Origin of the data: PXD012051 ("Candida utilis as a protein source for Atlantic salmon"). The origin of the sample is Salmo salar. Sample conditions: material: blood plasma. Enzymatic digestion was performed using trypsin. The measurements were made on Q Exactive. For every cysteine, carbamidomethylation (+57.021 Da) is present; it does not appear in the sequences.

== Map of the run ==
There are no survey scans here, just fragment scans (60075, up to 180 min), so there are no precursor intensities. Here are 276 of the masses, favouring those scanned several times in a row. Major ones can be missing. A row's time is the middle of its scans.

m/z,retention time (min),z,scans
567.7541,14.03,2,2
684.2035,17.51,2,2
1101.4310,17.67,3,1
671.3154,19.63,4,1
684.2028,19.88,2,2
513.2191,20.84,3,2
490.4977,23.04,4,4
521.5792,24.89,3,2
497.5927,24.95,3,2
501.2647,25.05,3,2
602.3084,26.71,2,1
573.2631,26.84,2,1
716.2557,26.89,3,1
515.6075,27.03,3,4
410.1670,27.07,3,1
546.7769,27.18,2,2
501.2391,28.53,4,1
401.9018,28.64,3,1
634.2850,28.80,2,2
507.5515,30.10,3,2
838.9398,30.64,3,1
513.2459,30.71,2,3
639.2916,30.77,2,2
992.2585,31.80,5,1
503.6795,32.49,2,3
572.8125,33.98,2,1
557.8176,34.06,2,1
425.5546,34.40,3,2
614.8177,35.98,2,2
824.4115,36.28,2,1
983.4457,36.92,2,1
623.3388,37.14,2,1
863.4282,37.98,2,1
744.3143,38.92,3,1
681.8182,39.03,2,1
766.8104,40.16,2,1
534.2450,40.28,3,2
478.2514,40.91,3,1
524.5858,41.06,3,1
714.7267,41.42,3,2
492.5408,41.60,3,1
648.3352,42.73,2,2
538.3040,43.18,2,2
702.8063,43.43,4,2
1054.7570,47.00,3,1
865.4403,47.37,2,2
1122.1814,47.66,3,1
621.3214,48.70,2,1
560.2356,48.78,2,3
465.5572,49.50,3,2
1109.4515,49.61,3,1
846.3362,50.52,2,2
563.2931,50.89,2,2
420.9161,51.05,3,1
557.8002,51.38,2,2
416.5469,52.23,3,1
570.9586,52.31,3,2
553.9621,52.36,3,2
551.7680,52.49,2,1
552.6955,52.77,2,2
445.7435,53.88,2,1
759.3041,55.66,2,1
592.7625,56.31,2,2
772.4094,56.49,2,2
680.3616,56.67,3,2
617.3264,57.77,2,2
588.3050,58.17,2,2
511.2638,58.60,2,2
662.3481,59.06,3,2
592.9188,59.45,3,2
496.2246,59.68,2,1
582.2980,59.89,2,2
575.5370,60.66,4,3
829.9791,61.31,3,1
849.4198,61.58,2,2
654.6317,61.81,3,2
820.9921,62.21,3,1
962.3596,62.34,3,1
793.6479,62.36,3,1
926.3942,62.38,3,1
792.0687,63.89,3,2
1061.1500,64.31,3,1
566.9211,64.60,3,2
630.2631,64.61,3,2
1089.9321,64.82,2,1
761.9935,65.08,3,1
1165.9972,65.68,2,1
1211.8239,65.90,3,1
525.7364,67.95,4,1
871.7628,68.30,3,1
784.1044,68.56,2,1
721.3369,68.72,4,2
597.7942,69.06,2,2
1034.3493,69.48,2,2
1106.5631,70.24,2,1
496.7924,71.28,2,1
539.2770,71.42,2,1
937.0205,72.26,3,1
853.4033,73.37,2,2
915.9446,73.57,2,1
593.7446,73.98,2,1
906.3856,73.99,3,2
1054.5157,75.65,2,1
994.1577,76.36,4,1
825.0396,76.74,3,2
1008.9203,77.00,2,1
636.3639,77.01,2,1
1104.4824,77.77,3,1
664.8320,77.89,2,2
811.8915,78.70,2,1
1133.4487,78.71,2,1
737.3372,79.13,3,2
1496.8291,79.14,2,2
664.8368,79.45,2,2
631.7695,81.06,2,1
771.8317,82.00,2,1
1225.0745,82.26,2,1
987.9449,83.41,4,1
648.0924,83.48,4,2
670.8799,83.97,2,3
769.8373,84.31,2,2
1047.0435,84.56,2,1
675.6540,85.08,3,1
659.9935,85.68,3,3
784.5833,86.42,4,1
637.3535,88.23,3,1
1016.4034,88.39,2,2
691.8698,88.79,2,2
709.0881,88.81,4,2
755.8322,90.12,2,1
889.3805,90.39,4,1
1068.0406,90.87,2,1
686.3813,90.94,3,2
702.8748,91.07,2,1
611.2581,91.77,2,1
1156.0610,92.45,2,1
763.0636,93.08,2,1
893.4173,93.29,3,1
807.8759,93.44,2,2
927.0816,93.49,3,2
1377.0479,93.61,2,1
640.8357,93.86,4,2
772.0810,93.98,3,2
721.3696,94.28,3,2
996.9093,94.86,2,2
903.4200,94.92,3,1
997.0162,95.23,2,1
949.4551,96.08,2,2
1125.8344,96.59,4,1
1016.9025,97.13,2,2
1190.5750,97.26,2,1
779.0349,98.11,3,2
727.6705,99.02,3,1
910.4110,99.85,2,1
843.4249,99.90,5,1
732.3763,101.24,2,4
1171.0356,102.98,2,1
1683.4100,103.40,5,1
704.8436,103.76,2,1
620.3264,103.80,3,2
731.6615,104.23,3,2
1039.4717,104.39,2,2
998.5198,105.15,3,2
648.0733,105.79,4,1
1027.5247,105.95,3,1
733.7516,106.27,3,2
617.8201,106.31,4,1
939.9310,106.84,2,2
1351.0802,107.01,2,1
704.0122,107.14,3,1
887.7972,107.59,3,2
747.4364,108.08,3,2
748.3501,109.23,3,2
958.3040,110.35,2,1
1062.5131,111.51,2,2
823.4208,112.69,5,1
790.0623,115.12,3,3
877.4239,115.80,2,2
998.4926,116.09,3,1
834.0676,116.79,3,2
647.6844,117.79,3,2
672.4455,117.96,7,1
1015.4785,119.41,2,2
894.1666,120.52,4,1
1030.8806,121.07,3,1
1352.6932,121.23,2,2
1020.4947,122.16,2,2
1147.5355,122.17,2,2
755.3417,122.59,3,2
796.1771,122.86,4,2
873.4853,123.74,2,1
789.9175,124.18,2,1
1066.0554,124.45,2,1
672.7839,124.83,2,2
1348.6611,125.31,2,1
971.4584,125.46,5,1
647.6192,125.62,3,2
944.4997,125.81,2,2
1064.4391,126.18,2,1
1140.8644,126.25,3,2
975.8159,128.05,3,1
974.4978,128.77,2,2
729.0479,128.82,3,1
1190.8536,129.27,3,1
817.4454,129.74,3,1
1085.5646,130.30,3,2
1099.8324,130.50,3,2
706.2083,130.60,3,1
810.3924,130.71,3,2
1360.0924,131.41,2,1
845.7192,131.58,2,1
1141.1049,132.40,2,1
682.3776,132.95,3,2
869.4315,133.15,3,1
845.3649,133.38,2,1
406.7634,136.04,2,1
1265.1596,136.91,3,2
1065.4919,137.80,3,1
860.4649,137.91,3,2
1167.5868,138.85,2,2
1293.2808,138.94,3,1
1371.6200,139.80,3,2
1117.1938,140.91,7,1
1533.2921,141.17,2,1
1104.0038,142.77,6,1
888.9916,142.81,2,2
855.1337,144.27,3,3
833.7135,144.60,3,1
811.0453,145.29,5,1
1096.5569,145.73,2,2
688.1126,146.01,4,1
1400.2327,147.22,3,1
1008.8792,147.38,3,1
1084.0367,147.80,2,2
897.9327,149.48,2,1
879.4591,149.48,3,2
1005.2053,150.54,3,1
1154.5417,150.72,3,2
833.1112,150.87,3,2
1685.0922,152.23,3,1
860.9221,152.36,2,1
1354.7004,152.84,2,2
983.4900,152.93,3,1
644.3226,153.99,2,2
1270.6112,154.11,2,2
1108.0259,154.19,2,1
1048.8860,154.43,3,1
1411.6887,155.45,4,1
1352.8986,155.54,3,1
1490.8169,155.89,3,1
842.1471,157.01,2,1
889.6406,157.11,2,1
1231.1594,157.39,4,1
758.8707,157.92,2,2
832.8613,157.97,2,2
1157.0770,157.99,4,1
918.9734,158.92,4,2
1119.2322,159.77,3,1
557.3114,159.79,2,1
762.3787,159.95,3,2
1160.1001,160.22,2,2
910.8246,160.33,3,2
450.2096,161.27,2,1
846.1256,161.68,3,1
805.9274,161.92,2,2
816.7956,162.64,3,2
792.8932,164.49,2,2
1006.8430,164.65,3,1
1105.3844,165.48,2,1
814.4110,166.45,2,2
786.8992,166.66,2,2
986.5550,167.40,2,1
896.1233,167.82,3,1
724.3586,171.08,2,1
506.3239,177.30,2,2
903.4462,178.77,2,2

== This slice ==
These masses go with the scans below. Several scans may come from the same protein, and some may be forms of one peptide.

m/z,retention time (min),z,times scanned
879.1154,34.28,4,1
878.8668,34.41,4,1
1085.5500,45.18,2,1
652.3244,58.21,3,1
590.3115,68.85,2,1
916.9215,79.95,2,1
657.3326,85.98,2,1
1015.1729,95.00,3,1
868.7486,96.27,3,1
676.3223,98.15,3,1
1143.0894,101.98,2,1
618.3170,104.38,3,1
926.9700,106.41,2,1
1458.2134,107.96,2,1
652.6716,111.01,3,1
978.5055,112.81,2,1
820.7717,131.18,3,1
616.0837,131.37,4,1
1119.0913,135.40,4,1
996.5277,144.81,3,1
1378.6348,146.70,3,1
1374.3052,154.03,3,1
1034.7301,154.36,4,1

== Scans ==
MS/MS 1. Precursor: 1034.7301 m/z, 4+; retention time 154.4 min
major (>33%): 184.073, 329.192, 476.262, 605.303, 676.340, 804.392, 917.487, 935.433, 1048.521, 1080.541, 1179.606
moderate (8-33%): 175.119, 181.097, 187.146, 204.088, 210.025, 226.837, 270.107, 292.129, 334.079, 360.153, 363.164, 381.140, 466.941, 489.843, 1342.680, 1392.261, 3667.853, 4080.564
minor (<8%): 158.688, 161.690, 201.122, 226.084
Peak labels: 175.119 -> y1, 329.192 -> y3, 476.262 -> y4, 605.303 -> y5, 676.340 -> y6, 804.392 -> y7, 917.487 -> y8, 1080.541 -> y9, 1179.606 -> y10, 1342.680 -> y11, 292.129 -> b2, 363.164 -> b3, 935.433 -> b8, 1048.521 -> b9
Assignment: YQALMDVNILEGP(ox)DFFDEDYTGNQYVYLQAEFPGR isolated at M+2
Probability: 85%
Competing matches: YQALM(ox)DVNILEGPDFFDEDYTGNQYVYLQAEFPGR isolated at M+2 [5%]
The fragments leave the site open.

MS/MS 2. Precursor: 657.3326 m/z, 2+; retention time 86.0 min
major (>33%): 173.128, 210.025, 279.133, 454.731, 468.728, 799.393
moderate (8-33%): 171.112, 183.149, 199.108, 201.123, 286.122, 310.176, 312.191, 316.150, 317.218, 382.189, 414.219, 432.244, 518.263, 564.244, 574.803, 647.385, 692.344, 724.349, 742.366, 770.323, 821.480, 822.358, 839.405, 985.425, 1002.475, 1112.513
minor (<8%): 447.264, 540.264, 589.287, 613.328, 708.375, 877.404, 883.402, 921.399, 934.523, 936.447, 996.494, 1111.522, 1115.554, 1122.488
Peak labels: 279.133 -> y2, 564.244 -> y5, 692.344 -> y6, 839.405 -> y7, 1002.475 -> y8, 1115.554 -> y9, 199.108 -> b2, 312.191 -> b3, 518.263 -> b9²⁺, 171.112 -> a2, 286.122 -> int(PGM)
Assignment: TPLYFKPGMPY
Probability: 99%

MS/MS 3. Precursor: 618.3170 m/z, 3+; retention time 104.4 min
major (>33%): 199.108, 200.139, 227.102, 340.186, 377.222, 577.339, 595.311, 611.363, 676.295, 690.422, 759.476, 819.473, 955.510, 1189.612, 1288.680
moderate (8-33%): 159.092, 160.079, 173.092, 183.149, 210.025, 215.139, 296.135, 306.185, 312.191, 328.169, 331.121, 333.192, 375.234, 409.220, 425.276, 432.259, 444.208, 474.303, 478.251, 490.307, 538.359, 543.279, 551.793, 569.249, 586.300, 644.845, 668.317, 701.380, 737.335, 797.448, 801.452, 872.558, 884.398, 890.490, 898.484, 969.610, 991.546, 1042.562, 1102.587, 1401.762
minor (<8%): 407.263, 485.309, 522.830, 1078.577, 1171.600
Peak labels: 377.222 -> y3, 490.307 -> y4, 577.339 -> y5, 690.422 -> y6, 819.473 -> y7, 890.490 -> y8, 991.546 -> y9, 1078.577 -> y10, 676.295 -> b6, 801.452 -> y7-H2O, 328.169 -> b3-H2O
Assignment: MTINTDVSTAELSIMVK
Probability: 99%

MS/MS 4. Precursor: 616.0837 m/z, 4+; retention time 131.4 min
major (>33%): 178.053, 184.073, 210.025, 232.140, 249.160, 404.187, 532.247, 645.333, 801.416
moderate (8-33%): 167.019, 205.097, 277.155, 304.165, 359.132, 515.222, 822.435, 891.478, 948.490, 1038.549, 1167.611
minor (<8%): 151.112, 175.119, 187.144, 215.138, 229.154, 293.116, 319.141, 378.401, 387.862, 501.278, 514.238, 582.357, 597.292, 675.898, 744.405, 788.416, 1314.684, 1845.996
Peak labels: 175.119 -> y1, 232.140 -> y2, 404.187 -> y4, 532.247 -> y5, 645.333 -> y6, 744.405 -> y7, 801.416 -> y8, 948.490 -> y9, 277.155 -> b2, 1167.611 -> b11, 1314.684 -> b12, 514.238 -> y5-H2O, 515.222 -> y5-NH3, 249.160 -> a2, 205.097 -> int(FG), 304.165 -> int(GFV)
Assignment: YLFGKPVTGFGFVVFGVIQGDGR isolated at M+1
Probability: 99%

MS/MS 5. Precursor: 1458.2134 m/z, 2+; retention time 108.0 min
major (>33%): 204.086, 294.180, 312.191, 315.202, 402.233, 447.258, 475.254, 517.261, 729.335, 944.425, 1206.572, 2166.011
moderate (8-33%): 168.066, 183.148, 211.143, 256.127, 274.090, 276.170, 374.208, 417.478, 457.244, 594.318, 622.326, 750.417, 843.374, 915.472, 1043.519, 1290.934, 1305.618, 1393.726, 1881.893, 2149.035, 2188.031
Peak labels: 315.202 -> y3, 402.233 -> y4, 517.261 -> y5, 729.335 -> y7, 843.374 -> y8, 944.425 -> y9, 1043.519 -> y10, 1206.572 -> y11, 1305.618 -> y12, 2166.011 -> y20, 312.191 -> b3, 475.254 -> b4, 622.326 -> b5, 750.417 -> b6, 294.180 -> b3-H2O, 457.244 -> b4-H2O, 447.258 -> a4, 183.148 -> int(PL-CO), 211.143 -> int(PL), 256.127 -> int(SPA), 276.170 -> int(FK), 374.208 -> int(PLY)
Assignment: TPLYFKPGMPYDISVYVTNPDDSPAK
Probability: 99%

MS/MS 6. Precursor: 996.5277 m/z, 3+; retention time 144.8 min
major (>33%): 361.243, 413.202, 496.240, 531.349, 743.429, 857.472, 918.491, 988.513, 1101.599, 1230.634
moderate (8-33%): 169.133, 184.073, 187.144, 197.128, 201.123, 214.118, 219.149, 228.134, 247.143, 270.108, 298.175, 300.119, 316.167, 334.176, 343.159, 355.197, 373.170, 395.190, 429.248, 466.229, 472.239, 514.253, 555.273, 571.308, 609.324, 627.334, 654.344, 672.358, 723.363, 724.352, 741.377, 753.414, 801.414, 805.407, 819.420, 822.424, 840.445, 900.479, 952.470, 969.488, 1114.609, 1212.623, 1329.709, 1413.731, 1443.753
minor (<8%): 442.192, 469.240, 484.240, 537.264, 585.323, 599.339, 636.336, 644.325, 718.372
Peak labels: 361.243 -> y3, 531.349 -> y5, 743.429 -> y7, 857.472 -> y8, 988.513 -> y9, 1101.599 -> y10, 1230.634 -> y11, 1329.709 -> y12, 1443.753 -> y13, 247.143 -> b2, 334.176 -> b3, 819.420 -> b8, 918.491 -> b9, 1114.609 -> b11, 840.445 -> y8-NH3, 1212.623 -> y11-H2O, 316.167 -> b3-H2O, 801.414 -> b8-H2O, 900.479 -> b9-H2O, 1413.731 -> b14-H2O, 219.149 -> a2, 169.133 -> int(VP-CO), 197.128 -> int(VP), 201.123 -> int(SL), 214.118 -> int(NV), 228.134 -> int(IN), 270.108 -> int(PDG), 298.175 -> int(PVT), 343.159 -> int(NVE), 373.170 -> int(LN(deam)SG), 413.202 -> int(PVTD), 484.240 -> int(PDGIT), 514.253 -> int(PVTDT), 627.334 -> int(PVTDTI)
Assignment: VFSLN(deam)SGLVPVTDTINVEIMNPDGITLK
Probability: 90%

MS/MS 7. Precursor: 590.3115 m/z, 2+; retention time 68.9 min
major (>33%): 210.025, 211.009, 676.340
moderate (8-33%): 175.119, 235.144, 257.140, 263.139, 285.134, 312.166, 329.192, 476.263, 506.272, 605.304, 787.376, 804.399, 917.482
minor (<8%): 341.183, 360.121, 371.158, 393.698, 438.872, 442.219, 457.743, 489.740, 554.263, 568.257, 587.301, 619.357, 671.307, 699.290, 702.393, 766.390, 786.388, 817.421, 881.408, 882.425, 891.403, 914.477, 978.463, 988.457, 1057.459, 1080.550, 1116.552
Peak labels: 175.119 -> y1, 329.192 -> y3, 476.263 -> y4, 605.304 -> y5, 676.340 -> y6, 804.399 -> y7, 917.482 -> y8, 1080.550 -> y9, 263.139 -> b2, 312.166 -> y3-NH3, 786.388 -> y7-H2O, 787.376 -> y7-NH3, 393.698 -> y7-H2O²⁺, 235.144 -> a2
Assignment: VYLQAEFPGR
Probability: 99%

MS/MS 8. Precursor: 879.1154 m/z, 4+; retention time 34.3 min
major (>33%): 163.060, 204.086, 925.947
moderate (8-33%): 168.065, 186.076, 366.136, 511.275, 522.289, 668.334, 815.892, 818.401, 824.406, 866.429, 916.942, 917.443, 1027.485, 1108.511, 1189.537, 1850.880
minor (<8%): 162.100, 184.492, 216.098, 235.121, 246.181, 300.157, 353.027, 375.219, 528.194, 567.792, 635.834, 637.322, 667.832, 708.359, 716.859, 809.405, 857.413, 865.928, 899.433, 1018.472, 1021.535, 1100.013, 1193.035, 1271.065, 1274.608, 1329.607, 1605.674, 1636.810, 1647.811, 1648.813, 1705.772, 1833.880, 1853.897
Peak labels: 246.181 -> y2, 375.219 -> y3, 522.289 -> y4, 637.322 -> y5, 708.359 -> y6, 809.405 -> y7, 668.334 -> y11²⁺, 716.859 -> y12²⁺, 216.098 -> b2, 1108.511 -> b10-H2O, 168.065 -> oxonium HexNAc-2H2O, 186.076 -> oxonium HexNAc-H2O, 204.086 -> oxonium HexNAc, 366.136 -> oxonium HexHexNAc, 528.194 -> oxonium Hex2HexNAc, 824.406 -> Y0²⁺, 925.947 -> Y1²⁺, 1027.485 -> Y2²⁺, 1189.537 -> Y4²⁺, 1647.811 -> Y0, 1850.880 -> Y1, 235.121 -> int(PH), 1648.813 -> Y0 iso1
Assignment: NTPHKN(HexNAc2Hex9)FTADFEVK isolated at M+1
Probability: 90%

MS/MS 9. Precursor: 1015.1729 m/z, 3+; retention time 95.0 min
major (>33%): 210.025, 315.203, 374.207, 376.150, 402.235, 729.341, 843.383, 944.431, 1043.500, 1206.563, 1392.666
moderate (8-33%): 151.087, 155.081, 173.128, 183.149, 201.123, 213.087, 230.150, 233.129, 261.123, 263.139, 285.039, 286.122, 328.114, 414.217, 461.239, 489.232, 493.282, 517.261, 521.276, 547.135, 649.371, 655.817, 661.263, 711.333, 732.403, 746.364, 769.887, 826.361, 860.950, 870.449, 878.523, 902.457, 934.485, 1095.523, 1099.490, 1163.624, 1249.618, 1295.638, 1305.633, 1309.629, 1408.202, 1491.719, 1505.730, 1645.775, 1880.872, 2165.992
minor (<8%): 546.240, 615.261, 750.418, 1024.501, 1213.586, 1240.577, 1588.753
Compared with scan 5, this peptide measures about 128.08 Da heavier. The peaks in common include that scan's y5, y7, y8, y9, y10, y11, y12 and y20. Moved by the same mass: scan 5's b5 to 750.418 (b6 here).
Peak labels: 315.203 -> y3, 402.235 -> y4, 517.261 -> y5, 729.341 -> y7, 843.383 -> y8, 944.431 -> y9, 1043.500 -> y10, 1206.563 -> y11, 1305.633 -> y12, 1392.666 -> y13, 2165.992 -> y20, 230.150 -> b2, 750.418 -> b6, 1163.624 -> b10, 769.887 -> b13²⁺, 201.123 -> y2-NH3, 615.261 -> y6-NH3, 711.333 -> y7-H2O, 826.361 -> y8-NH3, 732.403 -> b6-H2O, 155.081 -> int(PG), 213.087 -> int(PD), 233.129 -> int(PY-CO), 261.123 -> int(PY), 263.139 -> int(VY), 286.122 -> int(PGM), 328.114 -> int(PDD), 374.207 -> int(PLY), 376.150 -> int(PYD), 414.217 -> int(KPGM), 489.232 -> int(PYDI), 521.276 -> int(PLYF), 546.240 -> int(PGMPY), 649.371 -> int(PLYFK), 661.263 -> int(PGMPYD)
Assignment: KTPLYFKPGMPYDISVYVTNPDDSPAK
Probability: 99%

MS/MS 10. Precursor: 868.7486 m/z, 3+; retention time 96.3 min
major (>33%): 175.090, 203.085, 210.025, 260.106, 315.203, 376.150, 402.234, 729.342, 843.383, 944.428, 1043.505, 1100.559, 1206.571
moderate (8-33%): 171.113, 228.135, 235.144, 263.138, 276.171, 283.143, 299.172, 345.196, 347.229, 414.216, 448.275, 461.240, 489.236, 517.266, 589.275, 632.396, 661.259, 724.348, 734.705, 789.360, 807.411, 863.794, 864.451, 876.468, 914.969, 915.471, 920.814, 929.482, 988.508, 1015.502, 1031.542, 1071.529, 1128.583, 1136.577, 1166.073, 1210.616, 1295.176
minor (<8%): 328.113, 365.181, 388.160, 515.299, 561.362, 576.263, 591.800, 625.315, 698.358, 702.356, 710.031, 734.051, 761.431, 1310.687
Compared with scan 5, the neutral mass is about 311.19 Da lighter. The peaks in common include scan 5's y3, y4, y5, y7, y8, y9, y10 and y11.
Peak labels: 315.203 -> y3, 402.234 -> y4, 517.266 -> y5, 729.342 -> y7, 365.181 -> y7²⁺, 843.383 -> y8, 944.428 -> y9, 1043.505 -> y10, 1206.571 -> y11, 724.348 -> b6, 283.143 -> a2, 328.113 -> int(PDD), 376.150 -> int(PYD), 414.216 -> int(KPGM), 489.236 -> int(PYDI), 576.263 -> int(PYDIS)
Assignment: YFKPGMPYDISVYVTNPDDSPAK
Probability: 90%

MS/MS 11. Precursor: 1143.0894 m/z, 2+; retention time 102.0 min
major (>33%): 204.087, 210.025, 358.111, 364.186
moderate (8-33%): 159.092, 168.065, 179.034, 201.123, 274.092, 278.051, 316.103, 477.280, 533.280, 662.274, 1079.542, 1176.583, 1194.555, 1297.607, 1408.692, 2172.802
Peak labels: 1079.542 -> y10, 1194.555 -> y11, 1408.692 -> y13, 201.123 -> b2, 364.186 -> b3, 477.280 -> b4
Assignment: SLYISVNVLTDTGSEMVKAEK isolated at M+1
Probability: 85%
Competing matches: other [15%]

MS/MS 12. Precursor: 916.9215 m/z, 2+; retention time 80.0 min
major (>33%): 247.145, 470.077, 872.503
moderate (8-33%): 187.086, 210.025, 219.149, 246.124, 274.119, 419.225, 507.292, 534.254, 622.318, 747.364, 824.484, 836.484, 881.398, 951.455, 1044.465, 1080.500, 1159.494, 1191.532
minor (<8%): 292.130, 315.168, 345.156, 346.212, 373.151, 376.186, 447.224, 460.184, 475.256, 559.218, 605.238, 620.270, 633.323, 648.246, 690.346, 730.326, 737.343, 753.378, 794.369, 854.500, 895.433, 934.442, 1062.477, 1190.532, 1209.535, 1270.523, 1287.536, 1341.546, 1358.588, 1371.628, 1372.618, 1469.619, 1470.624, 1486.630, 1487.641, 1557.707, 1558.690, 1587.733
Peak labels: 507.292 -> y4, 622.318 -> y5, 737.343 -> y6, 794.369 -> y7, 881.398 -> y8, 1044.465 -> y9, 1159.494 -> y10, 1287.536 -> y11, 1358.588 -> y12, 1487.641 -> y13, 247.145 -> b2, 346.212 -> b3, 475.256 -> b4, 1270.523 -> y11-NH3, 1341.546 -> y12-NH3, 1469.619 -> y13-H2O, 1470.624 -> y13-NH3, 934.442 -> b8-H2O, 219.149 -> a2, 376.186 -> int(FVE), 447.224 -> int(FVEA)
Assignment: VFVEAQDYSGN(deam)DFNVK
Probability: 99%

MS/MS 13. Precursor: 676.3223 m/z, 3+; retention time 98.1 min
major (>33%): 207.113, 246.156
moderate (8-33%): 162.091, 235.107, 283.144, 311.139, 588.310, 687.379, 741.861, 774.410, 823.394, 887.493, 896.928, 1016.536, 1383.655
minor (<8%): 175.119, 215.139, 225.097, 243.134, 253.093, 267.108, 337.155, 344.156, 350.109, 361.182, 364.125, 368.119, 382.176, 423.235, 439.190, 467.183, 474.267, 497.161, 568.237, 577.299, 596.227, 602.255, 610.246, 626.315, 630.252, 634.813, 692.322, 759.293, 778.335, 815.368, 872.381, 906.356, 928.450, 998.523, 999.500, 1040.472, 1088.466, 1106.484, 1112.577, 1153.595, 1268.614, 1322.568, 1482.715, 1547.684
Peak labels: 175.119 -> y1, 246.156 -> y2, 361.182 -> y3, 474.267 -> y4, 588.310 -> y5, 687.379 -> y6, 774.410 -> y7, 887.493 -> y8, 1016.536 -> y9, 1153.595 -> y10, 577.299 -> y10²⁺, 1268.614 -> y11, 634.813 -> y11²⁺, 1383.655 -> y12, 692.322 -> y12²⁺, 1482.715 -> y13, 741.861 -> y13²⁺, 823.394 -> y14²⁺, 896.928 -> y15²⁺, 235.107 -> b2, 382.176 -> b3, 344.156 -> y3-NH3, 998.523 -> y9-H2O, 1322.568 -> b11-H2O, 207.113 -> a2, 215.139 -> int(EL-CO), 225.097 -> int(DH-CO), 243.134 -> int(EL), 253.093 -> int(DH), 267.108 -> int(HE), 283.144 -> int(FY-CO), 311.139 -> int(FY), 368.119 -> int(DDH), 497.161 -> int(DDHE)
Assignment: SFFYVDDHELSVNIDAR
Probability: 99%

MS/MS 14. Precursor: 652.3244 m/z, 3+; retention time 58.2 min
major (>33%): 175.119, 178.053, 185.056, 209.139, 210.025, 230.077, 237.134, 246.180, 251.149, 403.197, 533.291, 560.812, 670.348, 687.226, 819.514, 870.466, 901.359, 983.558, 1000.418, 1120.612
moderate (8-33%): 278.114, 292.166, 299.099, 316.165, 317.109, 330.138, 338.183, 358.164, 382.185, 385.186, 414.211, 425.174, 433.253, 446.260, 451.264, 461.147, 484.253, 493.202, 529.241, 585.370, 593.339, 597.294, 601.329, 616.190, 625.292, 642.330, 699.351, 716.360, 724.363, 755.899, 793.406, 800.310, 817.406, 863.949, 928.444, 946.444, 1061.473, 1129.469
Peak labels: 246.180 -> y2, 446.260 -> y4, 533.291 -> y5, 670.348 -> y6, 870.466 -> y8, 983.558 -> y9, 1120.612 -> y10, 560.812 -> y10²⁺, 755.899 -> y13²⁺, 230.077 -> b2, 317.109 -> b3, 299.099 -> b3-H2O, 330.138 -> int(NSQ), 338.183 -> int(HIS), 414.211 -> int(YIH), 425.174 -> int(HSAE), 451.264 -> int(IHIS), 493.202 -> int(SQNY)
Assignment: DNSQNYIHISIHSAEVK
Probability: 99%

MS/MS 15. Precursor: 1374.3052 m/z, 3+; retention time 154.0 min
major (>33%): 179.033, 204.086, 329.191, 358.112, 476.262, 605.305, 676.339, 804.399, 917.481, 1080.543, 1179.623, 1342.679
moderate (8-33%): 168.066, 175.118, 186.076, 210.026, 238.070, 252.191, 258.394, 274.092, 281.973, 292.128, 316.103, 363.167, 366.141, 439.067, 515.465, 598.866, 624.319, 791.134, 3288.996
Peak labels: 175.118 -> y1, 329.191 -> y3, 476.262 -> y4, 605.305 -> y5, 676.339 -> y6, 804.399 -> y7, 917.481 -> y8, 1080.543 -> y9, 1179.623 -> y10, 1342.679 -> y11, 292.128 -> b2, 363.167 -> b3
Assignment: YQALMDVNILEGPDFFDEDYTGNQYVYLQAEFPGR isolated at M+3
Probability: 80%
Competing matches: other [20%]

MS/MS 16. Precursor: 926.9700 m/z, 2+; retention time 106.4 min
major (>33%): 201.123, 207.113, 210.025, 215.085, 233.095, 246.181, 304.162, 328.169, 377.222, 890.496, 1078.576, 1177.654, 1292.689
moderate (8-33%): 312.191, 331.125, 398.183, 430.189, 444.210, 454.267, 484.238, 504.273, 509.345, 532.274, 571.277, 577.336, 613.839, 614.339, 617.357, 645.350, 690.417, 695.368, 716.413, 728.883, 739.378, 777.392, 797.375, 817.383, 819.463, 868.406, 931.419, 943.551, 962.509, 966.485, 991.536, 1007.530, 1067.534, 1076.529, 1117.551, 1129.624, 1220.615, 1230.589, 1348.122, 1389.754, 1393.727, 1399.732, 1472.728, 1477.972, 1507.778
The same neutral mass as scan 3, in a different charge state, but 2 min later. Shared peaks include that scan's y3, y5, y6, y7, y8, y9 and y10.
Peak labels: 246.181 -> y2, 377.222 -> y3, 577.336 -> y5, 690.417 -> y6, 819.463 -> y7, 890.496 -> y8, 991.536 -> y9, 1078.576 -> y10, 1177.654 -> y11, 1292.689 -> y12, 1393.727 -> y13, 1507.778 -> y14, 233.095 -> b2, 215.085 -> b2-H2O, 328.169 -> b3-H2O, 201.123 -> int(LS), 331.125 -> int(NTD), 444.210 -> int(INTD)
Assignment: MTINTDVSTAELSIMVK
Probability: 99%

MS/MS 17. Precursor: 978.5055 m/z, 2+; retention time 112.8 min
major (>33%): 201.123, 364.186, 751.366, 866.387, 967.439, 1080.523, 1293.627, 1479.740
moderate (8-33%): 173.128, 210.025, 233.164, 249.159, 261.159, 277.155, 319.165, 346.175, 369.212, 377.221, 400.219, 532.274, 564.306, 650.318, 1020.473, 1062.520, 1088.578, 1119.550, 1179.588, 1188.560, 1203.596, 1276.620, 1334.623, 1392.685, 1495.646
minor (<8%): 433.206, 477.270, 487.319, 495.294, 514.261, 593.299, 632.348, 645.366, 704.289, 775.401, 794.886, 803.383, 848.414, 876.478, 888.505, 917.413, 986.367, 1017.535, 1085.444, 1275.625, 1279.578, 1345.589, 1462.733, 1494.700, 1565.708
Peak labels: 377.221 -> y3, 593.299 -> y5, 650.318 -> y6, 751.366 -> y7, 866.387 -> y8, 967.439 -> y9, 1080.523 -> y10, 1179.588 -> y11, 1293.627 -> y12, 1392.685 -> y13, 1479.740 -> y14, 201.123 -> b2, 364.186 -> b3, 477.270 -> b4, 564.306 -> b5, 876.478 -> b8, 1062.520 -> y10-H2O, 1275.625 -> y12-H2O, 1276.620 -> y12-NH3, 346.175 -> b3-H2O, 645.366 -> b6-H2O, 173.128 -> a2, 249.159 -> int(LY-CO), 277.155 -> int(LY), 400.219 -> int(SVNV)
Assignment: SLYISVNVLTDTGSEMVK
Probability: 99%

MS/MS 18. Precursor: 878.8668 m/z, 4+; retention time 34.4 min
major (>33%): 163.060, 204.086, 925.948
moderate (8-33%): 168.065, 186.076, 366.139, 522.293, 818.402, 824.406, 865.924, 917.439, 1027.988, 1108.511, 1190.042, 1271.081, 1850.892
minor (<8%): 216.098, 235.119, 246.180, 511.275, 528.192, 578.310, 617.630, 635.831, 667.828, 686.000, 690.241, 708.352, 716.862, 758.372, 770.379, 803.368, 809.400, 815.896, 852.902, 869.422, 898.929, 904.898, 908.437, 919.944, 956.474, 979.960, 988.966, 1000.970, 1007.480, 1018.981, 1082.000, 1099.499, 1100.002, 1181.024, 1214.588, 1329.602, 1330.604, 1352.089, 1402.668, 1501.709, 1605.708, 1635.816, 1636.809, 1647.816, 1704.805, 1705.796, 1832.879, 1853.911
Peak labels: 246.180 -> y2, 522.293 -> y4, 708.352 -> y6, 809.400 -> y7, 956.474 -> y8, 716.862 -> y12²⁺, 216.098 -> b2, 578.310 -> b5, 1501.709 -> b13, 758.372 -> y13-H2O²⁺, 1108.511 -> b10-H2O, 168.065 -> oxonium HexNAc-2H2O, 186.076 -> oxonium HexNAc-H2O, 204.086 -> oxonium HexNAc, 366.139 -> oxonium HexHexNAc, 528.192 -> oxonium Hex2HexNAc, 617.630 -> Y1³⁺, 824.406 -> Y0²⁺, 925.948 -> Y1²⁺, 1647.816 -> Y0, 1850.892 -> Y1, 235.119 -> int(PH)
Assignment: NTPHKN(HexNAc2Hex9)FTADFEVK
Probability: 90%

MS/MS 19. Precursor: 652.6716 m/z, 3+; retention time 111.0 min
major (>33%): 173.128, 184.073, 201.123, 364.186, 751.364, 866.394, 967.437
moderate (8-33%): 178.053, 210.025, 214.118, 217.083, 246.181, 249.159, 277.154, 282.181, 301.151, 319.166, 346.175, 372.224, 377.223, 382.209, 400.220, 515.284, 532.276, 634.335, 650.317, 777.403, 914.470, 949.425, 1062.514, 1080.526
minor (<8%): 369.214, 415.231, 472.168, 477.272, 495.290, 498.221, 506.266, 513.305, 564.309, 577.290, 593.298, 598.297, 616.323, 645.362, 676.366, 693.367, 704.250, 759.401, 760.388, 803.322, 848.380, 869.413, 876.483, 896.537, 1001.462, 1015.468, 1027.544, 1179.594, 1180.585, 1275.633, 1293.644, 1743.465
The same neutral mass as scan 17, in a different charge state, but 2 min earlier. The peaks in common include scan 17's y5, y6, y7, y8, y9, y10, y11 and y12.
Peak labels: 246.181 -> y2, 377.223 -> y3, 506.266 -> y4, 593.298 -> y5, 650.317 -> y6, 751.364 -> y7, 866.394 -> y8, 967.437 -> y9, 1080.526 -> y10, 1179.594 -> y11, 1293.644 -> y12, 201.123 -> b2, 364.186 -> b3, 477.272 -> b4, 564.309 -> b5, 876.483 -> b8, 848.380 -> y8-H2O, 949.425 -> y9-H2O, 1062.514 -> y10-H2O, 1275.633 -> y12-H2O, 346.175 -> b3-H2O, 645.362 -> b6-H2O, 759.401 -> b7-H2O, 760.388 -> b7-NH3, 173.128 -> a2, 214.118 -> int(VN), 217.083 -> int(TD), 249.159 -> int(LY-CO), 277.154 -> int(LY), 301.151 -> int(SVN), 400.220 -> int(SVNV)
Assignment: SLYISVNVLTDTGSEMVK
Probability: 99%

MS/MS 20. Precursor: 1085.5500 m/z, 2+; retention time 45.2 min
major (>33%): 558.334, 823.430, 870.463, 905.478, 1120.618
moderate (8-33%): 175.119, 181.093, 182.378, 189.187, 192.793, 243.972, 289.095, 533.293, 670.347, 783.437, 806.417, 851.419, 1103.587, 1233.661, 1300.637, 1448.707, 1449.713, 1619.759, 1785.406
Against scan 14, this peptide measures about 215.13 Da heavier. Recurring here: that scan's y5, y6, y8 and y10.
Peak labels: 533.293 -> y5, 670.347 -> y6, 783.437 -> y7, 870.463 -> y8, 1120.618 -> y10, 1300.637 -> b11, 1103.587 -> y10-NH3
Assignment: SKDNSQNYIHISIHSAEVK
Probability: 90%

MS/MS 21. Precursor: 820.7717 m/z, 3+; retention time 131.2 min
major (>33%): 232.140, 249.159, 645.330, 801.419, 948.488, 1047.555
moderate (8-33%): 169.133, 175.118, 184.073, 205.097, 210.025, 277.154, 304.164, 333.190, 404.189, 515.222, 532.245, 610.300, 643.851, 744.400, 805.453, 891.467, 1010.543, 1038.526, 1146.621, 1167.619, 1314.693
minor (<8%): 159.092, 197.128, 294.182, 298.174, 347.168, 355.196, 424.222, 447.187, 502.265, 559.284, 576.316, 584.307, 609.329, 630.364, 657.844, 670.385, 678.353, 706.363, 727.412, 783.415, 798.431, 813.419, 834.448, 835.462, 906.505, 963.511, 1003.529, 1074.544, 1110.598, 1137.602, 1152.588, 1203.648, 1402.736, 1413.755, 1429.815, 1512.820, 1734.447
Peak labels: 175.118 -> y1, 232.140 -> y2, 347.168 -> y3, 404.189 -> y4, 532.245 -> y5, 645.330 -> y6, 744.400 -> y7, 801.419 -> y8, 948.488 -> y9, 1047.555 -> y10, 1146.621 -> y11, 277.154 -> b2, 424.222 -> b3, 805.453 -> b7, 906.505 -> b8, 1110.598 -> b10, 1167.619 -> b11, 584.307 -> b11²⁺, 1314.693 -> b12, 657.844 -> b12²⁺, 1413.755 -> b13, 1512.820 -> b14, 515.222 -> y5-NH3, 783.415 -> y8-H2O, 1010.543 -> y20-NH3²⁺, 249.159 -> a2, 169.133 -> int(PV-CO), 197.128 -> int(PV), 205.097 -> int(FG), 298.174 -> int(PVT), 304.164 -> int(GFV), 333.190 -> int(FGK), 355.196 -> int(PVTG), 502.265 -> int(PVTGF), 559.284 -> int(PVTGFG)
Assignment: YLFGKPVTGFGFVVFGVIQGDGR
Probability: 99%

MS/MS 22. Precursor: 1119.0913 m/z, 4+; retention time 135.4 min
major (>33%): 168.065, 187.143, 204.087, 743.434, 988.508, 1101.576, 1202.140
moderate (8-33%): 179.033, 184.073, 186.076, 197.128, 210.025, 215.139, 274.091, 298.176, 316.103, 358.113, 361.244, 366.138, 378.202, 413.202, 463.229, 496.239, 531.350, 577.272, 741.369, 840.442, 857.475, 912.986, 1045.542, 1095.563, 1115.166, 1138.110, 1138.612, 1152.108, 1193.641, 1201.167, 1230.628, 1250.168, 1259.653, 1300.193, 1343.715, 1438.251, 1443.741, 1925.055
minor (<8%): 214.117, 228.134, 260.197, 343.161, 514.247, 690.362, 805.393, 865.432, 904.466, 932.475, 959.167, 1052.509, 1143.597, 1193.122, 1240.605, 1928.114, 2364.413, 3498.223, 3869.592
Peak labels: 260.197 -> y2, 361.244 -> y3, 531.350 -> y5, 743.434 -> y7, 857.475 -> y8, 988.508 -> y9, 1230.628 -> y11, 1443.741 -> y13, 215.139 -> b2, 378.202 -> b3, 1095.563 -> b19²⁺, 1152.108 -> b20²⁺, 1250.168 -> b22²⁺, 840.442 -> y8-NH3, 197.128 -> b2-H2O, 1143.597 -> b20-NH3²⁺, 1193.122 -> b21-NH3²⁺, 187.143 -> a2, 298.176 -> int(PVT), 343.161 -> int(NVE), 413.202 -> int(PVTD), 514.247 -> int(PVTDT)
Assignment: TIYTPESKVFYRVFSLNSGLVPVTDTINVEIMNPDGITLK isolated at M+2
Probability: 85%
Competing matches: other [15%]

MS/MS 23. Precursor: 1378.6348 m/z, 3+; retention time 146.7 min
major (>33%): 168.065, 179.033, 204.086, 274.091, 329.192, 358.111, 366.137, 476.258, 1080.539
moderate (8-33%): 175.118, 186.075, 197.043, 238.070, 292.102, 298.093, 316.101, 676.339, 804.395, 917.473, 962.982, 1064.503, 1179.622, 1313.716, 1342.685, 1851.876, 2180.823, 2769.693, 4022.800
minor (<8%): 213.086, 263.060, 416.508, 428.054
Compared with scan 7, this peptide measures about 2954.27 Da heavier. The peaks in common include scan 7's y1, y3, y6, y7, y8 and y9.
Peak labels: 175.118 -> y1, 329.192 -> y3, 676.339 -> y6, 804.395 -> y7, 917.473 -> y8, 1080.539 -> y9, 1179.622 -> y10, 1342.685 -> y11, 476.258 -> b4, 1064.503 -> b9, 1851.876 -> b16-H2O
Assignment: YQALM(ox)DVNILEGPDFFDEDYTGNQYVYLQAEFPGR
Probability: 90%

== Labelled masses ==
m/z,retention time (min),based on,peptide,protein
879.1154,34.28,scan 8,NTPHKN(HexNAc2Hex9)FTADFEVK isolated at M+1,Complement C3 isoform X1 (A0A1S3L7F1)
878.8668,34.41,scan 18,NTPHKN(HexNAc2Hex9)FTADFEVK,Complement C3 isoform X1 (A0A1S3L7F1)
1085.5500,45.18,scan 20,SKDNSQNYIHISIHSAEVK,Complement C3 isoform X1 (A0A1S3L7F1)
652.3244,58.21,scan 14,DNSQNYIHISIHSAEVK,Complement C3 isoform X1 (A0A1S3L7F1)
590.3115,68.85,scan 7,VYLQAEFPGR,Complement C3 isoform X1 (A0A1S3L7F1)
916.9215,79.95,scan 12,VFVEAQDYSGN(deam)DFNVK,Complement C3 isoform X1 (A0A1S3L7F1)
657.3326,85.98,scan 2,TPLYFKPGMPY,Complement C3 isoform X1 (A0A1S3L7F1)
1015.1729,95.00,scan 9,KTPLYFKPGMPYDISVYVTNPDDSPAK,Complement C3 isoform X1 (A0A1S3L7F1)
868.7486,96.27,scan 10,YFKPGMPYDISVYVTNPDDSPAK,Complement C3 isoform X1 (A0A1S3L7F1)
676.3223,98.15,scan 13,SFFYVDDHELSVNIDAR,Complement C3 isoform X1 (A0A1S3L7F1)
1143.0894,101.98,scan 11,SLYISVNVLTDTGSEMVKAEK isolated at M+1,Complement C3 isoform X1 (A0A1S3L7F1)
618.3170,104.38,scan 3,MTINTDVSTAELSIMVK,Complement C3 isoform X1 (A0A1S3L7F1)
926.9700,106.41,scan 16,MTINTDVSTAELSIMVK,Complement C3 isoform X1 (A0A1S3L7F1)
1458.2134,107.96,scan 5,TPLYFKPGMPYDISVYVTNPDDSPAK,Complement C3 isoform X1 (A0A1S3L7F1)
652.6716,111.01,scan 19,SLYISVNVLTDTGSEMVK,Complement C3 isoform X1 (A0A1S3L7F1)
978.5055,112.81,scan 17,SLYISVNVLTDTGSEMVK,Complement C3 isoform X1 (A0A1S3L7F1)
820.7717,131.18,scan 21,YLFGKPVTGFGFVVFGVIQGDGR,Complement C3 isoform X1 (A0A1S3L7F1)
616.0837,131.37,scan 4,YLFGKPVTGFGFVVFGVIQGDGR isolated at M+1,Complement C3 isoform X1 (A0A1S3L7F1)
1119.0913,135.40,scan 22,TIYTPESKVFYRVFSLNSGLVPVTDTINVEIMNPDGITLK isolated at M+2,Complement C3 isoform X1 (A0A1S3L7F1)
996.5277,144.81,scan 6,VFSLN(deam)SGLVPVTDTINVEIMNPDGITLK,Complement C3 isoform X1 (A0A1S3L7F1)
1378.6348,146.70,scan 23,YQALM(ox)DVNILEGPDFFDEDYTGNQYVYLQAEFPGR,Complement C3 isoform X1 (A0A1S3L7F1)
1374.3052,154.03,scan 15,YQALMDVNILEGPDFFDEDYTGNQYVYLQAEFPGR isolated at M+3 (uncertain),"Complement C3 isoform X1 (A0A1S3L7F1), if the peptide is right"
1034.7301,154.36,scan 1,YQALMDVNILEGP(ox)DFFDEDYTGNQYVYLQAEFPGR isolated at M+2 (site uncertain),Complement C3 isoform X1 (A0A1S3L7F1)

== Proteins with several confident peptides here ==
- Scans 1, 2, 3, 4, 5, 6, 7, 8, 9, 10, 11, 12, 13, 14, 16, 17, 18, 19, 20, 21, 22 and 23: 17 peptides of Complement C3 isoform X1 (LOC106564830, A0A1S3L7F1). These scans cover residues 42-57, 83-117, 139-178, 212-225, 241-280, 320-340, 356-382, 407-423 and 446-464 of its 1652 residues. Scan 15 may belong here too.